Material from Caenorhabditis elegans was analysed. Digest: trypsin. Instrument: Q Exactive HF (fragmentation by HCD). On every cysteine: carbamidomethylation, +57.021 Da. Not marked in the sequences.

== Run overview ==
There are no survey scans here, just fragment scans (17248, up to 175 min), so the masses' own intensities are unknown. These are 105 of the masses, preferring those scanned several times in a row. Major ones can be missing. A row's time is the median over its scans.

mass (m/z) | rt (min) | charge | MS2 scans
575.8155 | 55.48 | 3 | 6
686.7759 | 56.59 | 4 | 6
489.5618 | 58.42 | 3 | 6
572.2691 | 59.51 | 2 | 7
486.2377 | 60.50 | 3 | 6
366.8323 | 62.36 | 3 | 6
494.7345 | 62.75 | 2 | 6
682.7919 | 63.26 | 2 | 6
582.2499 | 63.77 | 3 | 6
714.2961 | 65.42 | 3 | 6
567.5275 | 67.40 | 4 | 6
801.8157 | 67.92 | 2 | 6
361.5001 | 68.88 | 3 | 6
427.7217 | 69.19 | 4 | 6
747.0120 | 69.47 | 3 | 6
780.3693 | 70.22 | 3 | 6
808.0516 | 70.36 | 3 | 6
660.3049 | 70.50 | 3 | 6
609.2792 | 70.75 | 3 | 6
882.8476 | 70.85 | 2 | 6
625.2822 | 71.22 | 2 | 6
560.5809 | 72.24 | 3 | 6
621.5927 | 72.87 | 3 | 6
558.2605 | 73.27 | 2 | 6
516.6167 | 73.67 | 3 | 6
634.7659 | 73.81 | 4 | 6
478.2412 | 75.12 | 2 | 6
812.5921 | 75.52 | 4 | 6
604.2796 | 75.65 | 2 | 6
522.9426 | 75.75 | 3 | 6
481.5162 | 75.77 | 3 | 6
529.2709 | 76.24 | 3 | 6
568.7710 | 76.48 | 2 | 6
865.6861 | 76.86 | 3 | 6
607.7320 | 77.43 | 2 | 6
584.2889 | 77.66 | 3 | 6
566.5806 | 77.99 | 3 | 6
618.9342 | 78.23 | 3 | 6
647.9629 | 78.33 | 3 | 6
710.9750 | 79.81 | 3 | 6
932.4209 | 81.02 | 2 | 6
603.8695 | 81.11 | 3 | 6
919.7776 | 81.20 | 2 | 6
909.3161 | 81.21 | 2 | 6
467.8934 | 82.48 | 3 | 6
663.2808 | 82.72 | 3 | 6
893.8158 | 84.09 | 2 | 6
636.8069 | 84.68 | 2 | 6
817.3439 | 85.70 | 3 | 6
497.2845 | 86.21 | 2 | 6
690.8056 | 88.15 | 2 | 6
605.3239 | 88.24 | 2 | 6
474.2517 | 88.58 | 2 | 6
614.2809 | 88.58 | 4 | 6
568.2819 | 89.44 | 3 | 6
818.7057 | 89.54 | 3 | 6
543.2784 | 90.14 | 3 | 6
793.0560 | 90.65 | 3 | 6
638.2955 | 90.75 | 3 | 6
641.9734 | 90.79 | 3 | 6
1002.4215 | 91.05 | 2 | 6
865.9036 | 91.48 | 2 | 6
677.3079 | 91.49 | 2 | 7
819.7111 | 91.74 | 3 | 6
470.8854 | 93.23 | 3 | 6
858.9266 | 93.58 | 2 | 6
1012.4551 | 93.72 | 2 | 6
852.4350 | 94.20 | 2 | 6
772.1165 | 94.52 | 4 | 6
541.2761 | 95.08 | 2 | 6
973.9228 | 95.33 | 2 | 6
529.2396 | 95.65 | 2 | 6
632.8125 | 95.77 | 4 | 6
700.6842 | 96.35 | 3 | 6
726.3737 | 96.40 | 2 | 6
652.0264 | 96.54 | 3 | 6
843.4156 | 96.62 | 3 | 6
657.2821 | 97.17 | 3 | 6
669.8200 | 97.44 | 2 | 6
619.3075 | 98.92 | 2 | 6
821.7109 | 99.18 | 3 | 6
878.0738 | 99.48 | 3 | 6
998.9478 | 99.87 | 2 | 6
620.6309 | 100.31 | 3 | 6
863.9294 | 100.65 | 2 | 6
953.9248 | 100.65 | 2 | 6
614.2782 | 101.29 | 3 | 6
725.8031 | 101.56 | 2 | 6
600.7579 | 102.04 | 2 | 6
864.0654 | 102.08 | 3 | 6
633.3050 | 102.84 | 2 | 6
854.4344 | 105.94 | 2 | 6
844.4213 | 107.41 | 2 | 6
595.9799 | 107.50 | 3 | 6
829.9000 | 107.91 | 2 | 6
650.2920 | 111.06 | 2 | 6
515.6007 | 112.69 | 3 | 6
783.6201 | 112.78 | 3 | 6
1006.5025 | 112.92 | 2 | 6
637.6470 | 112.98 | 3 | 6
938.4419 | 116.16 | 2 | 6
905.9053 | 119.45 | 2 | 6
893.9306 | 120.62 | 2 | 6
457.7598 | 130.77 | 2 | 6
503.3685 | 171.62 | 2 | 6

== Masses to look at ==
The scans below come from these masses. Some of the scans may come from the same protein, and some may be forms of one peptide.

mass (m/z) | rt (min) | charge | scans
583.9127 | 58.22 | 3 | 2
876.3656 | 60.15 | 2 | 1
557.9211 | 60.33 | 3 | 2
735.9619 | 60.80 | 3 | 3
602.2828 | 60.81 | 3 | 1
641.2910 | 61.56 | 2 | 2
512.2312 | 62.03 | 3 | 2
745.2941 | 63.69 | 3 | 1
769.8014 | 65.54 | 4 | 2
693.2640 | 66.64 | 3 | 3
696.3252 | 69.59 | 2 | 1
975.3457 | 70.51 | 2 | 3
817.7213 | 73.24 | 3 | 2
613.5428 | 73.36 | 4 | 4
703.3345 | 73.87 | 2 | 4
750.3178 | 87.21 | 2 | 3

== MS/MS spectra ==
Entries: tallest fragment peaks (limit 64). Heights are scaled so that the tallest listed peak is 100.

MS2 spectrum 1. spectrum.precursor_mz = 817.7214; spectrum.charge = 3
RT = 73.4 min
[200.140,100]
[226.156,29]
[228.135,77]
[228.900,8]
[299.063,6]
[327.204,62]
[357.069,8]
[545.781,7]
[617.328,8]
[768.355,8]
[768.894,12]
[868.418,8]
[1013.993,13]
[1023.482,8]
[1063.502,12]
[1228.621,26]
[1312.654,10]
Peptide matches:
* NLVMEETPKT(ph)PEQEKEQNVK (55%)
* NLVMEET(ph)PKTPEQEKEQNVK (30%)
Localization is not certain.
From: HMG box domain-containing protein (swsn-3, Q9BL39)
Peak identities (first sequence): 617.328 y(5); 1228.621 y(10); 868.418 y(14)²⁺; 228.135 b(2) +NL; 327.204 b(3) +V; 1013.993 y(17)-H3PO4²⁺; 200.140 a(2); 226.156 int. PK

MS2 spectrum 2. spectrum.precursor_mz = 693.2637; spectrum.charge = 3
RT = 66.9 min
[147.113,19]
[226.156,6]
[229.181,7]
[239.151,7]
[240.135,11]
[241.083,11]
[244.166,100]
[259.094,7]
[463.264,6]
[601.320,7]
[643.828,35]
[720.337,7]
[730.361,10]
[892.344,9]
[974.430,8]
Peptide matches:
* KQYDS(ph)DGDDDEEEEVPK (70%)
* KQY(ph)DSDGDDDEEEEVPK (20%)
Localization is not certain.
From: Nucleolin homolog 1 (nucl-1, O45181)
Peak identities (first sequence): 147.113 y(1) +K; 244.166 y(2) +P; 601.320 y(5) +EEV; 730.361 y(6) +E; 974.430 y(8) +DE; 226.156 y(2)-H2O; 239.151 b(2)-H2O; 240.135 b(2)-NH3; 241.083 int. EE-H2O; 259.094 int. EE

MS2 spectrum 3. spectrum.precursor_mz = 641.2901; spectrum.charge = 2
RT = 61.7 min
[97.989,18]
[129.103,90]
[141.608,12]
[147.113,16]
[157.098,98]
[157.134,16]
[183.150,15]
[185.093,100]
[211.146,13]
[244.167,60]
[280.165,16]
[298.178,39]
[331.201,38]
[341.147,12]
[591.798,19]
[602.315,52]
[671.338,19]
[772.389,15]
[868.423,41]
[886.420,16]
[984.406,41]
Peptide matches:
* SPINTS(ph)PSSSPK (98%)
From: Protein Phosphatase Four Regulatory subunit (ppfr-2, P91198)
Peak identities: 147.113 y(1) +K; 244.167 y(2) +P; 331.201 y(3) +S; 602.315 y(6) +PSS; 984.406 y(9) +NTS(ph); 185.093 b(2) +SP; 298.178 b(3) +I; 129.103 y(1)-H2O; 671.338 y(7)-H3PO4; 772.389 y(8)-H3PO4; 886.420 y(9)-H3PO4; 280.165 b(3)-H2O; 157.098 a(2); 183.150 int. PI-CO; 211.146 int. PI

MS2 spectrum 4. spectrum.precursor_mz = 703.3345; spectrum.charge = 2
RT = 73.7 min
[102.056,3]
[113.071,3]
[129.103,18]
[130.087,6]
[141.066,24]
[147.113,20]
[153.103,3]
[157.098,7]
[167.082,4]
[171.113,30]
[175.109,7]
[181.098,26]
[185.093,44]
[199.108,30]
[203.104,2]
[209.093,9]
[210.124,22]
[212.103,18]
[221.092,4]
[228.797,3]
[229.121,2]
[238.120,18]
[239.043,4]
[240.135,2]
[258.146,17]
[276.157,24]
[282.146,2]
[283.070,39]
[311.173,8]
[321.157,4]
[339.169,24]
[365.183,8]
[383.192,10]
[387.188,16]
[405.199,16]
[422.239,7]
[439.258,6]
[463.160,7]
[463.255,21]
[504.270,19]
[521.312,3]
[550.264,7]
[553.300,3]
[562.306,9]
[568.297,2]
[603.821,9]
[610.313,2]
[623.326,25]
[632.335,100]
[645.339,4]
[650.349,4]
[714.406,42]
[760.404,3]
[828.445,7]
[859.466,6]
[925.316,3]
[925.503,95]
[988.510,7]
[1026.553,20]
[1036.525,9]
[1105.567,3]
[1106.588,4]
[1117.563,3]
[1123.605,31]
Peptide matches:
* TT(ph)PTPNPIVEEK (95%)
From: BSD domain-containing protein (C16C2.4, A0A2K5ATM8)
Peak identities: 147.113 y(1) +K; 276.157 y(2) +E; 405.199 y(3) +E; 504.270 y(4) +V; 714.406 y(6) +PI; 828.445 y(7) +N; 925.503 y(8) +P; 463.255 y(8)²⁺; 1026.553 y(9) +T; 1123.605 y(10) +P; 562.306 y(10)²⁺; 283.070 b(2) +TT(ph); 129.103 y(1)-H2O; 130.087 y(1)-NH3; 258.146 y(2)-H2O; 387.188 y(3)-H2O; 1106.588 y(10)-NH3; 553.300 y(10)-H2O²⁺; 603.821 y(11)-H3PO4²⁺; 185.093 b(2)-H3PO4; 282.146 b(3)-H3PO4; 383.192 b(4)-H3PO4; 463.160 b(4)-H2O; 171.113 int. PT-CO; 181.098 int. PT-H2O; 199.108 int. PT; 212.103 int. PN; 229.121 int. VE; 422.239 int. PNPI; 439.258 int. PIVE; 521.312 int. PNPIV; 568.297 int. PIVEE; 650.349 int. PNPIVE; 102.056 E immonium

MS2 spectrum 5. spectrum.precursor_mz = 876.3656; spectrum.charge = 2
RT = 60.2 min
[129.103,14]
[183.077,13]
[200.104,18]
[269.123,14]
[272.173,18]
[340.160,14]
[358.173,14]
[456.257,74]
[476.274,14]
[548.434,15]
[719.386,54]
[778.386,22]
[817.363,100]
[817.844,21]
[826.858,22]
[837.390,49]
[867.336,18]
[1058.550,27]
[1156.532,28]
Peptide matches:
* AQSAAS(ph)PGGQPPS(ph)PSPR (80%)
* AQSAAS(ph)PGGQPPSPS(ph)PR (5%)
Localization is not certain.
From: cGMP-dependent protein kinase egl-4 (egl-4, O76360)
Peak identities (first sequence): 272.173 y(2) +PR; 456.257 y(4) +PS; 817.363 y(7) +PPS(ph); 1156.532 y(11); 200.104 b(2) +AQ; 358.173 b(4) +SA; 719.386 y(7)-H3PO4; 1058.550 y(11)-H3PO4; 183.077 b(2)-NH3; 269.123 b(3)-H2O; 340.160 b(4)-H2O; 837.390 b(10)-H3PO4

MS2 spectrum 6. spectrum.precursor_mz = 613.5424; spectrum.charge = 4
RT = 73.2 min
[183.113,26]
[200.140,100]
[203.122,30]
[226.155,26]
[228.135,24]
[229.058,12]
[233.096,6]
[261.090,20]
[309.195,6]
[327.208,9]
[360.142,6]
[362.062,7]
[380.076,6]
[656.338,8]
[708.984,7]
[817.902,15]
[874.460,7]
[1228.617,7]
Peptide matches:
* NLVMEETPKT(ph)PEQEKEQNVK (85%)
* NLVMEET(ph)PKTPEQEKEQNVK (5%)
Localization is not certain.
From: HMG box domain-containing protein (swsn-3, Q9BL39)
Peak identities (first sequence): 874.460 y(7); 1228.617 y(10) +PEQ; 817.902 y(13)²⁺ +PKT(ph); 708.984 y(17)³⁺; 228.135 b(2) +NL; 327.208 b(3) +V; 656.338 y(11)-H3PO4²⁺; 309.195 b(3)-H2O; 200.140 a(2); 226.155 int. PK; 233.096 int. ME-CO; 261.090 int. ME; 360.142 int. EET

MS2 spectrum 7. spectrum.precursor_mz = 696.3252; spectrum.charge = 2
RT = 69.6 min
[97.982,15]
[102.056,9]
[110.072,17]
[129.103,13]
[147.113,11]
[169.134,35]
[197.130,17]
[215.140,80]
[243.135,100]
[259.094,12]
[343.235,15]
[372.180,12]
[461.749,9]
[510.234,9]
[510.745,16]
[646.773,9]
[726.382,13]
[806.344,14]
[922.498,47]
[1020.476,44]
Peptide matches:
* LEEPVEGQS(ph)PVK (99%)
From: Nucleosome-remodeling factor subunit NURF301-like (nurf-1, Q6BER5)
Peak identities: 147.113 y(1) +K; 343.235 y(3) +PV; 510.234 y(4) +S(ph); 1020.476 y(9); 510.745 y(9)²⁺; 243.135 b(2) +LE; 372.180 b(3) +E; 129.103 y(1)-H2O; 726.382 y(7)-H3PO4; 806.344 y(7)-H2O; 922.498 y(9)-H3PO4; 461.749 y(9)-H3PO4²⁺; 215.140 a(2); 169.134 int. PV-CO; 197.130 int. PV; 259.094 int. EE; 102.056 E immonium

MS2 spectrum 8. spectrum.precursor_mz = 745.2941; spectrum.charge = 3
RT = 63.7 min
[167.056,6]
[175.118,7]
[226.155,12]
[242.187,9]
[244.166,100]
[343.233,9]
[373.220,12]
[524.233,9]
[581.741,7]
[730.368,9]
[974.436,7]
Peptide matches:
* RKQYDS(ph)DGDDDEEEEVPK (85%)
From: Nucleolin homolog 1 (nucl-1, O45181)
Peak identities: 244.166 y(2) +PK; 343.233 y(3) +V; 730.368 y(6) +EEE; 974.436 y(8) +DE; 226.155 y(2)-H2O; 524.233 b(9)-H3PO4²⁺; 581.741 b(10)-H3PO4²⁺

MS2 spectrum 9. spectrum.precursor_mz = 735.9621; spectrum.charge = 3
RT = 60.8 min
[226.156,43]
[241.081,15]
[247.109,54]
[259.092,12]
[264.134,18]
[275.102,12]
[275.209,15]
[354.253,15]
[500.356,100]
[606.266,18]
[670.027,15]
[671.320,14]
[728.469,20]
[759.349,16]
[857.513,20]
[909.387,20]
Peptide matches:
* QYDS(ph)DGDDDEEEEVPKKK (65%)
* QY(ph)DSDGDDDEEEEVPKKK (25%)
Localization is not certain.
From: Nucleolin homolog 1 (nucl-1, O45181)
Peak identities (first sequence): 275.209 y(2) +KK; 500.356 y(4) +PK; 728.469 y(6) +EV; 857.513 y(7) +E; 759.349 y(13)²⁺; 275.102 b(2)-NH3; 264.134 a(2); 226.156 int. PK; 241.081 int. EE-H2O; 259.092 int. EE; 354.253 int. PKK

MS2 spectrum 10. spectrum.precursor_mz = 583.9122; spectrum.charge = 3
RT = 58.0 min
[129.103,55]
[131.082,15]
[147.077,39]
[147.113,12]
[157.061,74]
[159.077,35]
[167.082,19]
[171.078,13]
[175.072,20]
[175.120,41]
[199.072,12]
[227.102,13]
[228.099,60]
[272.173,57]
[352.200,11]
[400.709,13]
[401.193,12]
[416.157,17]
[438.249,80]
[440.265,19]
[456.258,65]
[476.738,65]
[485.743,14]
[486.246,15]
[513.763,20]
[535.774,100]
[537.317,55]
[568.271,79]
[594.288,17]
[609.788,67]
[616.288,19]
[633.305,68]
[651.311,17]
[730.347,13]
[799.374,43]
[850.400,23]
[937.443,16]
Peptide matches:
* SSASTT(ph)PTSPHCPSPR (95%)
From: Raf homolog serine/threonine-protein kinase (lin-45, Q07292)
Peak identities: 175.120 y(1) +R; 272.173 y(2) +P; 456.258 y(4) +PS; 616.288 y(5) +C; 850.400 y(7) +PH; 937.443 y(8) +S; 568.271 y(10)²⁺ +PT; 175.072 b(2) +SS; 438.249 y(4)-H2O; 609.788 y(11)-H3PO4²⁺; 157.061 b(2)-H2O; 228.099 b(3)-H2O; 147.077 a(2); 131.082 int. SA-CO; 159.077 int. SA

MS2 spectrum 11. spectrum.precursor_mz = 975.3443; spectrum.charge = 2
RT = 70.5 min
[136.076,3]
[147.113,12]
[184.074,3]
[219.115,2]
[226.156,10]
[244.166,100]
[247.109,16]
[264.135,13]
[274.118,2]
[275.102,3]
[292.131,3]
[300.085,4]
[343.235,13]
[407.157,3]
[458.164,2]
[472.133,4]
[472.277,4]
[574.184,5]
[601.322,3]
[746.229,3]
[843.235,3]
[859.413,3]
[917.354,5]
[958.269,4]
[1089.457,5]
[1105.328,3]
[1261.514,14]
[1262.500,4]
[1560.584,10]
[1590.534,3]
Peptide matches:
* QYDS(ph)DGDDDEEEEVPK (99%)
From: Nucleolin homolog 1 (nucl-1, O45181)
Peak identities: 147.113 y(1) +K; 244.166 y(2) +P; 343.235 y(3) +V; 472.277 y(4) +E; 601.322 y(5) +E; 859.413 y(7) +EE; 1089.457 y(9) +DD; 1261.514 y(11) +GD; 292.131 b(2) +QY; 407.157 b(3) +D; 226.156 y(2)-H2O; 1560.584 y(14)-H3PO4; 274.118 b(2)-H2O; 275.102 b(2)-NH3; 264.135 a(2); 136.076 Y immonium

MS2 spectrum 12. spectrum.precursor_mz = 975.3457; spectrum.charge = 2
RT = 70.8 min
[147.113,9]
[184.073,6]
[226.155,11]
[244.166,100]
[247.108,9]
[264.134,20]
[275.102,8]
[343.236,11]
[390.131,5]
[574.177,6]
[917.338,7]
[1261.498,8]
The same precursor as scan 11 and at about the same time. Recurring here: scan 11's y(1), y(2), y(3) and y(11).
Peptide matches:
* QYDS(ph)DGDDDEEEEVPK (80%)
* QY(ph)DSDGDDDEEEEVPK (10%)
Localization is not certain.
From: Nucleolin homolog 1 (nucl-1, O45181)
Peak identities (first sequence): 147.113 y(1) +K; 244.166 y(2) +P; 343.236 y(3) +V; 1261.498 y(11); 226.155 y(2)-H2O; 275.102 b(2)-NH3; 390.131 b(3)-NH3; 264.134 a(2)

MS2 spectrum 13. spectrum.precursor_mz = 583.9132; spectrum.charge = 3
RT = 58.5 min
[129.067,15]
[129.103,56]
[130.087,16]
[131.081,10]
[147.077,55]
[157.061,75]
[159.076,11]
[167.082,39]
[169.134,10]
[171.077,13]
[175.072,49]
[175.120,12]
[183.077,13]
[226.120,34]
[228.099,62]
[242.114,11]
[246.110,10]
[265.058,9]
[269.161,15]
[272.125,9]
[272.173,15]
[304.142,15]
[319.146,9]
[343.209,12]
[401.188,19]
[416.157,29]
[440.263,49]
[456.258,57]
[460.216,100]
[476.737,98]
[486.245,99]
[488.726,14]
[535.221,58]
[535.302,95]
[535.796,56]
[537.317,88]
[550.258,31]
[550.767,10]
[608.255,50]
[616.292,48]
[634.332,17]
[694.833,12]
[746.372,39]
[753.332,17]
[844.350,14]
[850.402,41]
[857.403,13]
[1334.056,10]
The same precursor as scan 10. A modification may sit on another residue here, which would move the fragments between the two sites. The peaks in common include scan 10's b(2), y(1), y(2), y(4), y(5) and y(7).
Peptide matches:
* SSASTTPTS(ph)PHCPSPR (98%)
From: Raf homolog serine/threonine-protein kinase (lin-45, Q07292)
Peak identities: 175.120 y(1) +R; 272.173 y(2) +P; 456.258 y(4) +PS; 616.292 y(5) +C; 850.402 y(7) +PH; 608.255 y(10)²⁺ +PTS(ph); 175.072 b(2) +SS; 246.110 b(3) +A; 460.216 y(8)-H3PO4²⁺; 157.061 b(2)-H2O; 228.099 b(3)-H2O; 147.077 a(2)

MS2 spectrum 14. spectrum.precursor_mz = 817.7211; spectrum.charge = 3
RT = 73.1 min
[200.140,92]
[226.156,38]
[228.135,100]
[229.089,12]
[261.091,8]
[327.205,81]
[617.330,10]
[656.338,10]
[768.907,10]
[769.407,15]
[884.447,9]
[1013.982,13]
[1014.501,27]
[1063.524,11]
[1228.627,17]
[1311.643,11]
The same neutral mass as scan 6, at another charge and at about the same time. Recurring here: that scan's b(2), b(3) and y(10).
Peptide matches:
* NLVMEETPKT(ph)PEQEKEQNVK (90%)
From: HMG box domain-containing protein (swsn-3, Q9BL39)
Peak identities: 617.330 y(5); 1228.627 y(10); 228.135 b(2) +NL; 327.205 b(3) +V; 1311.643 y(11)-H3PO4; 656.338 y(11)-H3PO4²⁺; 768.907 y(13)-H3PO4²⁺; 1013.982 y(17)-H3PO4²⁺; 1063.524 y(18)-H3PO4²⁺; 200.140 a(2); 226.156 int. PK; 261.091 int. ME; 769.407 y(13)-H3PO4²⁺ iso1

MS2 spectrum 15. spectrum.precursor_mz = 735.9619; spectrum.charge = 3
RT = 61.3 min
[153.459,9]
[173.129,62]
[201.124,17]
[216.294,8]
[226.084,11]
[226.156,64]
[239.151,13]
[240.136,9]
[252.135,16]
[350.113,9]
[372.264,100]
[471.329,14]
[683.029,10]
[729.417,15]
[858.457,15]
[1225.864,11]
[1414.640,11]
Peptide matches:
* KQYDS(ph)DGDDDEEEEVPKK (45%)
* KQY(ph)DSDGDDDEEEEVPKK (10%)
Localization is not certain.
From: Nucleolin homolog 1 (nucl-1, O45181), if the peptide is right
Peak identities (first sequence): 372.264 y(3) +PKK; 471.329 y(4) +V; 729.417 y(6) +EE; 858.457 y(7) +E; 239.151 b(2)-H2O; 240.136 b(2)-NH3; 226.156 int. PK

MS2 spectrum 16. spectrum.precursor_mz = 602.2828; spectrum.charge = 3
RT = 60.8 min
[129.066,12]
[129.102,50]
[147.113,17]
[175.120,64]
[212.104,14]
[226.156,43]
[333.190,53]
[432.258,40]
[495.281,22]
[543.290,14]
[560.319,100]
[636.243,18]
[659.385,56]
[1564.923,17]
Peptide matches:
* KPS(ph)DQPNGNQVQVGTR (90%)
From: cGMP-dependent protein kinase egl-4 (egl-4, O76360)
Peak identities: 175.120 y(1) +R; 333.190 y(3) +GT; 432.258 y(4) +V; 560.319 y(5) +Q; 659.385 y(6) +V; 226.156 b(2) +KP; 636.243 b(5) +S(ph)DQ; 543.290 y(5)-NH3; 212.104 int. PN

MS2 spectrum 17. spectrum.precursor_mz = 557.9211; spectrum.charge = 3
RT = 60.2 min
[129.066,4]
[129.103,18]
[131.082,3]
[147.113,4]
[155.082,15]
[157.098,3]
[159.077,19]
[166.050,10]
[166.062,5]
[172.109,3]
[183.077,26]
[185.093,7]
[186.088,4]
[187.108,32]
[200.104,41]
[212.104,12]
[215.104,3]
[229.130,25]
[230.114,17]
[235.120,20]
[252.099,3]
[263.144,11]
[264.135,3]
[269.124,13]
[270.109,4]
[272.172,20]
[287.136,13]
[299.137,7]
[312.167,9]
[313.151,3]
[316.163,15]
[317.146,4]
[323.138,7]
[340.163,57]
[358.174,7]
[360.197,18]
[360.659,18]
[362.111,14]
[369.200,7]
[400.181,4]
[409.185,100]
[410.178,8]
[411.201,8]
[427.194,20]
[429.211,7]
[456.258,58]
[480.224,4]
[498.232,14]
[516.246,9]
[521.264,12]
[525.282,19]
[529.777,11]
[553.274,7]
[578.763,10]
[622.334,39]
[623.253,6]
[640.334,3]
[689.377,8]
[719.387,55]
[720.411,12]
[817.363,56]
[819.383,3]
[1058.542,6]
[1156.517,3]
Peptide matches:
* AQSAASPGGQPPS(ph)PSPR (99%)
From: cGMP-dependent protein kinase egl-4 (egl-4, O76360)
Peak identities: 272.172 y(2) +PR; 456.258 y(4) +PS; 623.253 y(5) +S(ph); 360.659 y(6)²⁺ +P; 817.363 y(7) +P; 409.185 y(7)²⁺; 1156.517 y(11); 578.763 y(11)²⁺; 200.104 b(2) +AQ; 287.136 b(3) +S; 358.174 b(4) +A; 429.211 b(5) +A; 516.246 b(6) +S; 525.282 y(5)-H3PO4; 263.144 y(5)-H3PO4²⁺; 622.334 y(6)-H3PO4; 719.387 y(7)-H3PO4; 360.197 y(7)-H3PO4²⁺; 400.181 y(7)-H2O²⁺; 1058.542 y(11)-H3PO4; 529.777 y(11)-H3PO4²⁺; 183.077 b(2)-NH3; 269.124 b(3)-H2O; 270.109 b(3)-NH3; 340.163 b(4)-H2O; 411.201 b(5)-H2O; 498.232 b(6)-H2O; 172.109 a(2); 131.082 int. SA-CO; 155.082 int. PG; 157.098 int. SP-CO; 159.077 int. SA; 185.093 int. SP; 186.088 int. GQ; 212.104 int. PGG; 230.114 int. SAA; 299.137 int. SPGG; 313.151 int. ASPG; 317.146 int. SAAS; 362.111 int. PPS(ph)

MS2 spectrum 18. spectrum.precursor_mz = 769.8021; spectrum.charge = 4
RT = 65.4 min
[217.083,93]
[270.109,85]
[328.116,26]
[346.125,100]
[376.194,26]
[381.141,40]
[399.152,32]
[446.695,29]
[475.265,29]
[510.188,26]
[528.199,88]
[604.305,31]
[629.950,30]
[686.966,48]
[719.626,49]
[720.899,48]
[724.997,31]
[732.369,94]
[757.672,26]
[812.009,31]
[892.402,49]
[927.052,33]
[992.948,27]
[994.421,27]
Peptide matches:
* EAS(ph)EEYIGDHSRPNSAS(ph)GHCQEVSNR (25%)
* EAS(ph)EEYIGDHSRPNS(ph)ASGHCQEVSNR (15%)
* EAS(ph)EEYIGDHS(ph)RPNSASGHCQEVSNR (15%)
* EASEEYIGDHS(ph)RPNSAS(ph)GHCQEVSNR (10%)
Localization is not certain.
From: Maestro heat-like repeat-containing protein family member 1 homolog (hpo-27, K8ERU3), if the peptide is right
Peak identities (first sequence): 376.194 y(3) +SNR; 475.265 y(4) +V; 604.305 y(5) +E; 732.369 y(6) +Q; 892.402 y(7) +C; 446.695 y(7)²⁺; 270.109 b(3)-H3PO4; 399.152 b(4)-H3PO4; 528.199 b(5)-H3PO4

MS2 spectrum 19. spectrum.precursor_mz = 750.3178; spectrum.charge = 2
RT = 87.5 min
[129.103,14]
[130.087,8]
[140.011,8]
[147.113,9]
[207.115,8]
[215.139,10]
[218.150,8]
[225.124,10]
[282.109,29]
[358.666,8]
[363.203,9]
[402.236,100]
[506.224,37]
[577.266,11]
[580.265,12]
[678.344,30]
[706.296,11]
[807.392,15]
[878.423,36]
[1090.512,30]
Peptide matches:
* ELS(ph)PDAEFEPSAK (99%)
From: Nuclear hormone receptor family member nhr-66 (nhr-66, H2KYJ8)
Peak identities: 147.113 y(1) +K; 218.150 y(2) +A; 402.236 y(4) +PS; 678.344 y(6) +FE; 807.392 y(7) +E; 878.423 y(8) +A; 1090.512 y(10) +PD; 129.103 y(1)-H2O; 130.087 y(1)-NH3; 580.265 y(11)-H3PO4²⁺; 225.124 b(2)-H2O; 215.139 a(2)

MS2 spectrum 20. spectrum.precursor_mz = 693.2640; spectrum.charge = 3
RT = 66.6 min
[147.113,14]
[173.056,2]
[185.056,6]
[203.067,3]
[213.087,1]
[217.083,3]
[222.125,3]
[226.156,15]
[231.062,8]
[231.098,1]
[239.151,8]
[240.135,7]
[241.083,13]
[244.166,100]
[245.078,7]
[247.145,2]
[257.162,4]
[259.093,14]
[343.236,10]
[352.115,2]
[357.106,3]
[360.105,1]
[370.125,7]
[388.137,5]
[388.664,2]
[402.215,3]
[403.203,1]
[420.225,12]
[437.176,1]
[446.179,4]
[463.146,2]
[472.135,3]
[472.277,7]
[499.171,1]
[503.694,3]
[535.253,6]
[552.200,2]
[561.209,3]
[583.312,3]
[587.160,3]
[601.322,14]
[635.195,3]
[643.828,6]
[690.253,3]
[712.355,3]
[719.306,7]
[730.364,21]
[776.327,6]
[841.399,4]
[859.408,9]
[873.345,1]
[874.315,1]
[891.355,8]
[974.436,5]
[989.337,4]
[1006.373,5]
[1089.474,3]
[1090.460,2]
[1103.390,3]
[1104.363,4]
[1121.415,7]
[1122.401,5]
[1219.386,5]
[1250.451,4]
Against scan 11, this peptide measures about 128.10 Da heavier. Recurring here: scan 11's y(1), y(2), y(3), y(4), y(5), y(7) and y(9). Shifted by that mass: scan 11's b(2) to 420.225 (b(3) here), b(3) to 535.253 (b(4) here).
Peptide matches:
* KQYDS(ph)DGDDDEEEEVPK (99%)
From: Nucleolin homolog 1 (nucl-1, O45181)
Peak identities: 147.113 y(1) +K; 244.166 y(2) +P; 343.236 y(3) +V; 472.277 y(4) +E; 601.322 y(5) +E; 730.364 y(6) +E; 859.408 y(7) +E; 974.436 y(8) +D; 1089.474 y(9) +D; 257.162 b(2) +KQ; 420.225 b(3) +Y; 535.253 b(4) +D; 989.337 b(8); 1104.363 b(9) +D; 1219.386 b(10) +D; 226.156 y(2)-H2O; 583.312 y(5)-H2O; 712.355 y(6)-H2O; 841.399 y(7)-H2O; 239.151 b(2)-H2O; 240.135 b(2)-NH3; 402.215 b(3)-H2O; 403.203 b(3)-NH3; 719.306 b(6)-H3PO4; 776.327 b(7)-H3PO4; 388.664 b(7)-H3PO4²⁺; 891.355 b(8)-H3PO4; 446.179 b(8)-H3PO4²⁺; 1006.373 b(9)-H3PO4; 503.694 b(9)-H3PO4²⁺; 1121.415 b(10)-H3PO4; 561.209 b(10)-H3PO4²⁺; 1250.451 b(11)-H3PO4; 690.253 b(12)-H3PO4²⁺; 173.056 int. DG; 203.067 int. DD-CO; 217.083 int. DE-CO; 231.062 int. DD; 231.098 int. EE-CO; 241.083 int. EE-H2O; 245.078 int. DE; 259.093 int. EE; 360.105 int. DDE; 370.125 int. EEE-H2O; 388.137 int. EEE

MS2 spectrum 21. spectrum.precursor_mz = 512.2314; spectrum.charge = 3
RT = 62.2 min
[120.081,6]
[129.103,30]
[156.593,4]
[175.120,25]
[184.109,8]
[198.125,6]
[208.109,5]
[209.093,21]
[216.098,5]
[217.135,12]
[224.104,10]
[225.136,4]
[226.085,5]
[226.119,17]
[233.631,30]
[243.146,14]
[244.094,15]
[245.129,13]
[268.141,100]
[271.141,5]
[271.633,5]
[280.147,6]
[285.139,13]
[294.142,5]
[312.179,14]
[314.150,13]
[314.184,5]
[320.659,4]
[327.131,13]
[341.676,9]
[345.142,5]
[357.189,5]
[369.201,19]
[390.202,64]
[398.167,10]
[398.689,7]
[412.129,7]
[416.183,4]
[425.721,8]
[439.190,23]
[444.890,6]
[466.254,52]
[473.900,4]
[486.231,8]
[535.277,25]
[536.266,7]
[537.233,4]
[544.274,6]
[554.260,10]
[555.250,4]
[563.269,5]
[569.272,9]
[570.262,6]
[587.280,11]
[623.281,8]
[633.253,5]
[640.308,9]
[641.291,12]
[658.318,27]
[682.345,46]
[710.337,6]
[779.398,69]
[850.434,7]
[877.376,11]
Peptide matches:
* NKNETAPFS(ph)PGHR (99%)
From: Caprin-1_dimer domain-containing protein (CELE_T23C6.4, O02040)
Peak identities: 175.120 y(1) +R; 312.179 y(2) +H; 156.593 y(2)²⁺; 369.201 y(3) +G; 466.254 y(4) +P; 233.631 y(4)²⁺; 633.253 y(5) +S(ph); 877.376 y(7) +PF; 439.190 y(7)²⁺; 243.146 b(2) +NK; 357.189 b(3) +N; 486.231 b(4) +E; 587.280 b(5) +T; 294.142 b(5)²⁺; 658.318 b(6) +A; 535.277 y(5)-H3PO4; 268.141 y(5)-H3PO4²⁺; 682.345 y(6)-H3PO4; 341.676 y(6)-H3PO4²⁺; 779.398 y(7)-H3PO4; 390.202 y(7)-H3PO4²⁺; 850.434 y(8)-H3PO4; 425.721 y(8)-H3PO4²⁺; 225.136 b(2)-H2O; 226.119 b(2)-NH3; 569.272 b(5)-H2O; 285.139 b(5)-H2O²⁺; 640.308 b(6)-H2O; 641.291 b(6)-NH3; 320.659 b(6)-H2O²⁺; 563.269 b(11)-H3PO4²⁺; 216.098 int. NE-CO; 217.135 int. PF-CO; 226.085 int. NE-H2O; 244.094 int. NE; 245.129 int. PF; 327.131 int. NET-H2O; 345.142 int. NET; 412.129 int. PFS(ph); 120.081 F immonium

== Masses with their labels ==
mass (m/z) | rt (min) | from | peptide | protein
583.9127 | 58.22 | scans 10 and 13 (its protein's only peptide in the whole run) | SSASTTPTS(ph)PHCPSPR | lin-45 (rests on one peptide)
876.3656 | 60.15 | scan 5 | AQSAAS(ph)PGGQPPS(ph)PSPR (site uncertain) | egl-4
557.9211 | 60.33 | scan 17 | AQSAASPGGQPPS(ph)PSPR | egl-4
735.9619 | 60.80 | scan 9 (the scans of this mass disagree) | QYDS(ph)DGDDDEEEEVPKKK (site uncertain) | nucl-1
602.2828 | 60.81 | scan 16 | KPS(ph)DQPNGNQVQVGTR | egl-4
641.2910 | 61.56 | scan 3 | SPINTS(ph)PSSSPK | ppfr-2
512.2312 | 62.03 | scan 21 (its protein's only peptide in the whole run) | NKNETAPFS(ph)PGHR | Caprin-1_dimer domain-containing protein (O02040) (rests on one peptide)
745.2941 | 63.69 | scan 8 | RKQYDS(ph)DGDDDEEEEVPK | nucl-1
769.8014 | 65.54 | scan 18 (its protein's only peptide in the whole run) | EAS(ph)EEYIGDHSRPNSAS(ph)GHCQEVSNR (only a guess) | hpo-27, if the peptide is right (rests on one peptide)
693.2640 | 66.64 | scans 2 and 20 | KQYDS(ph)DGDDDEEEEVPK | nucl-1
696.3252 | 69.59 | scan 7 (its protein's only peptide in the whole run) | LEEPVEGQS(ph)PVK | nurf-1 (rests on one peptide)
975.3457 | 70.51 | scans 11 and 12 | QYDS(ph)DGDDDEEEEVPK | nucl-1
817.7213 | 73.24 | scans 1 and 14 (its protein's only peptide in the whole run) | NLVMEETPKT(ph)PEQEKEQNVK | swsn-3 (rests on one peptide)
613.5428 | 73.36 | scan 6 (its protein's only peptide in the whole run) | NLVMEETPKT(ph)PEQEKEQNVK (site uncertain) | swsn-3 (rests on one peptide)
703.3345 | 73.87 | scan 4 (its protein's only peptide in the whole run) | TT(ph)PTPNPIVEEK | C16C2.4 (rests on one peptide)
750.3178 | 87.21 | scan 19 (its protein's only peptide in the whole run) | ELS(ph)PDAEFEPSAK | nhr-66 (rests on one peptide)

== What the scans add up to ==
- Scans 2, 8, 9, 11, 12 and 20: 4 peptides of Nucleolin homolog 1 (nucl-1, O45181). These scans cover residues 191-210 of its 798 residues. Scan 15 may belong here too.
- Scans 5, 16 and 17: 2 peptides of cGMP-dependent protein kinase egl-4 (egl-4, O76360). These scans cover residues 43-58 and 122-138 of its 780 residues.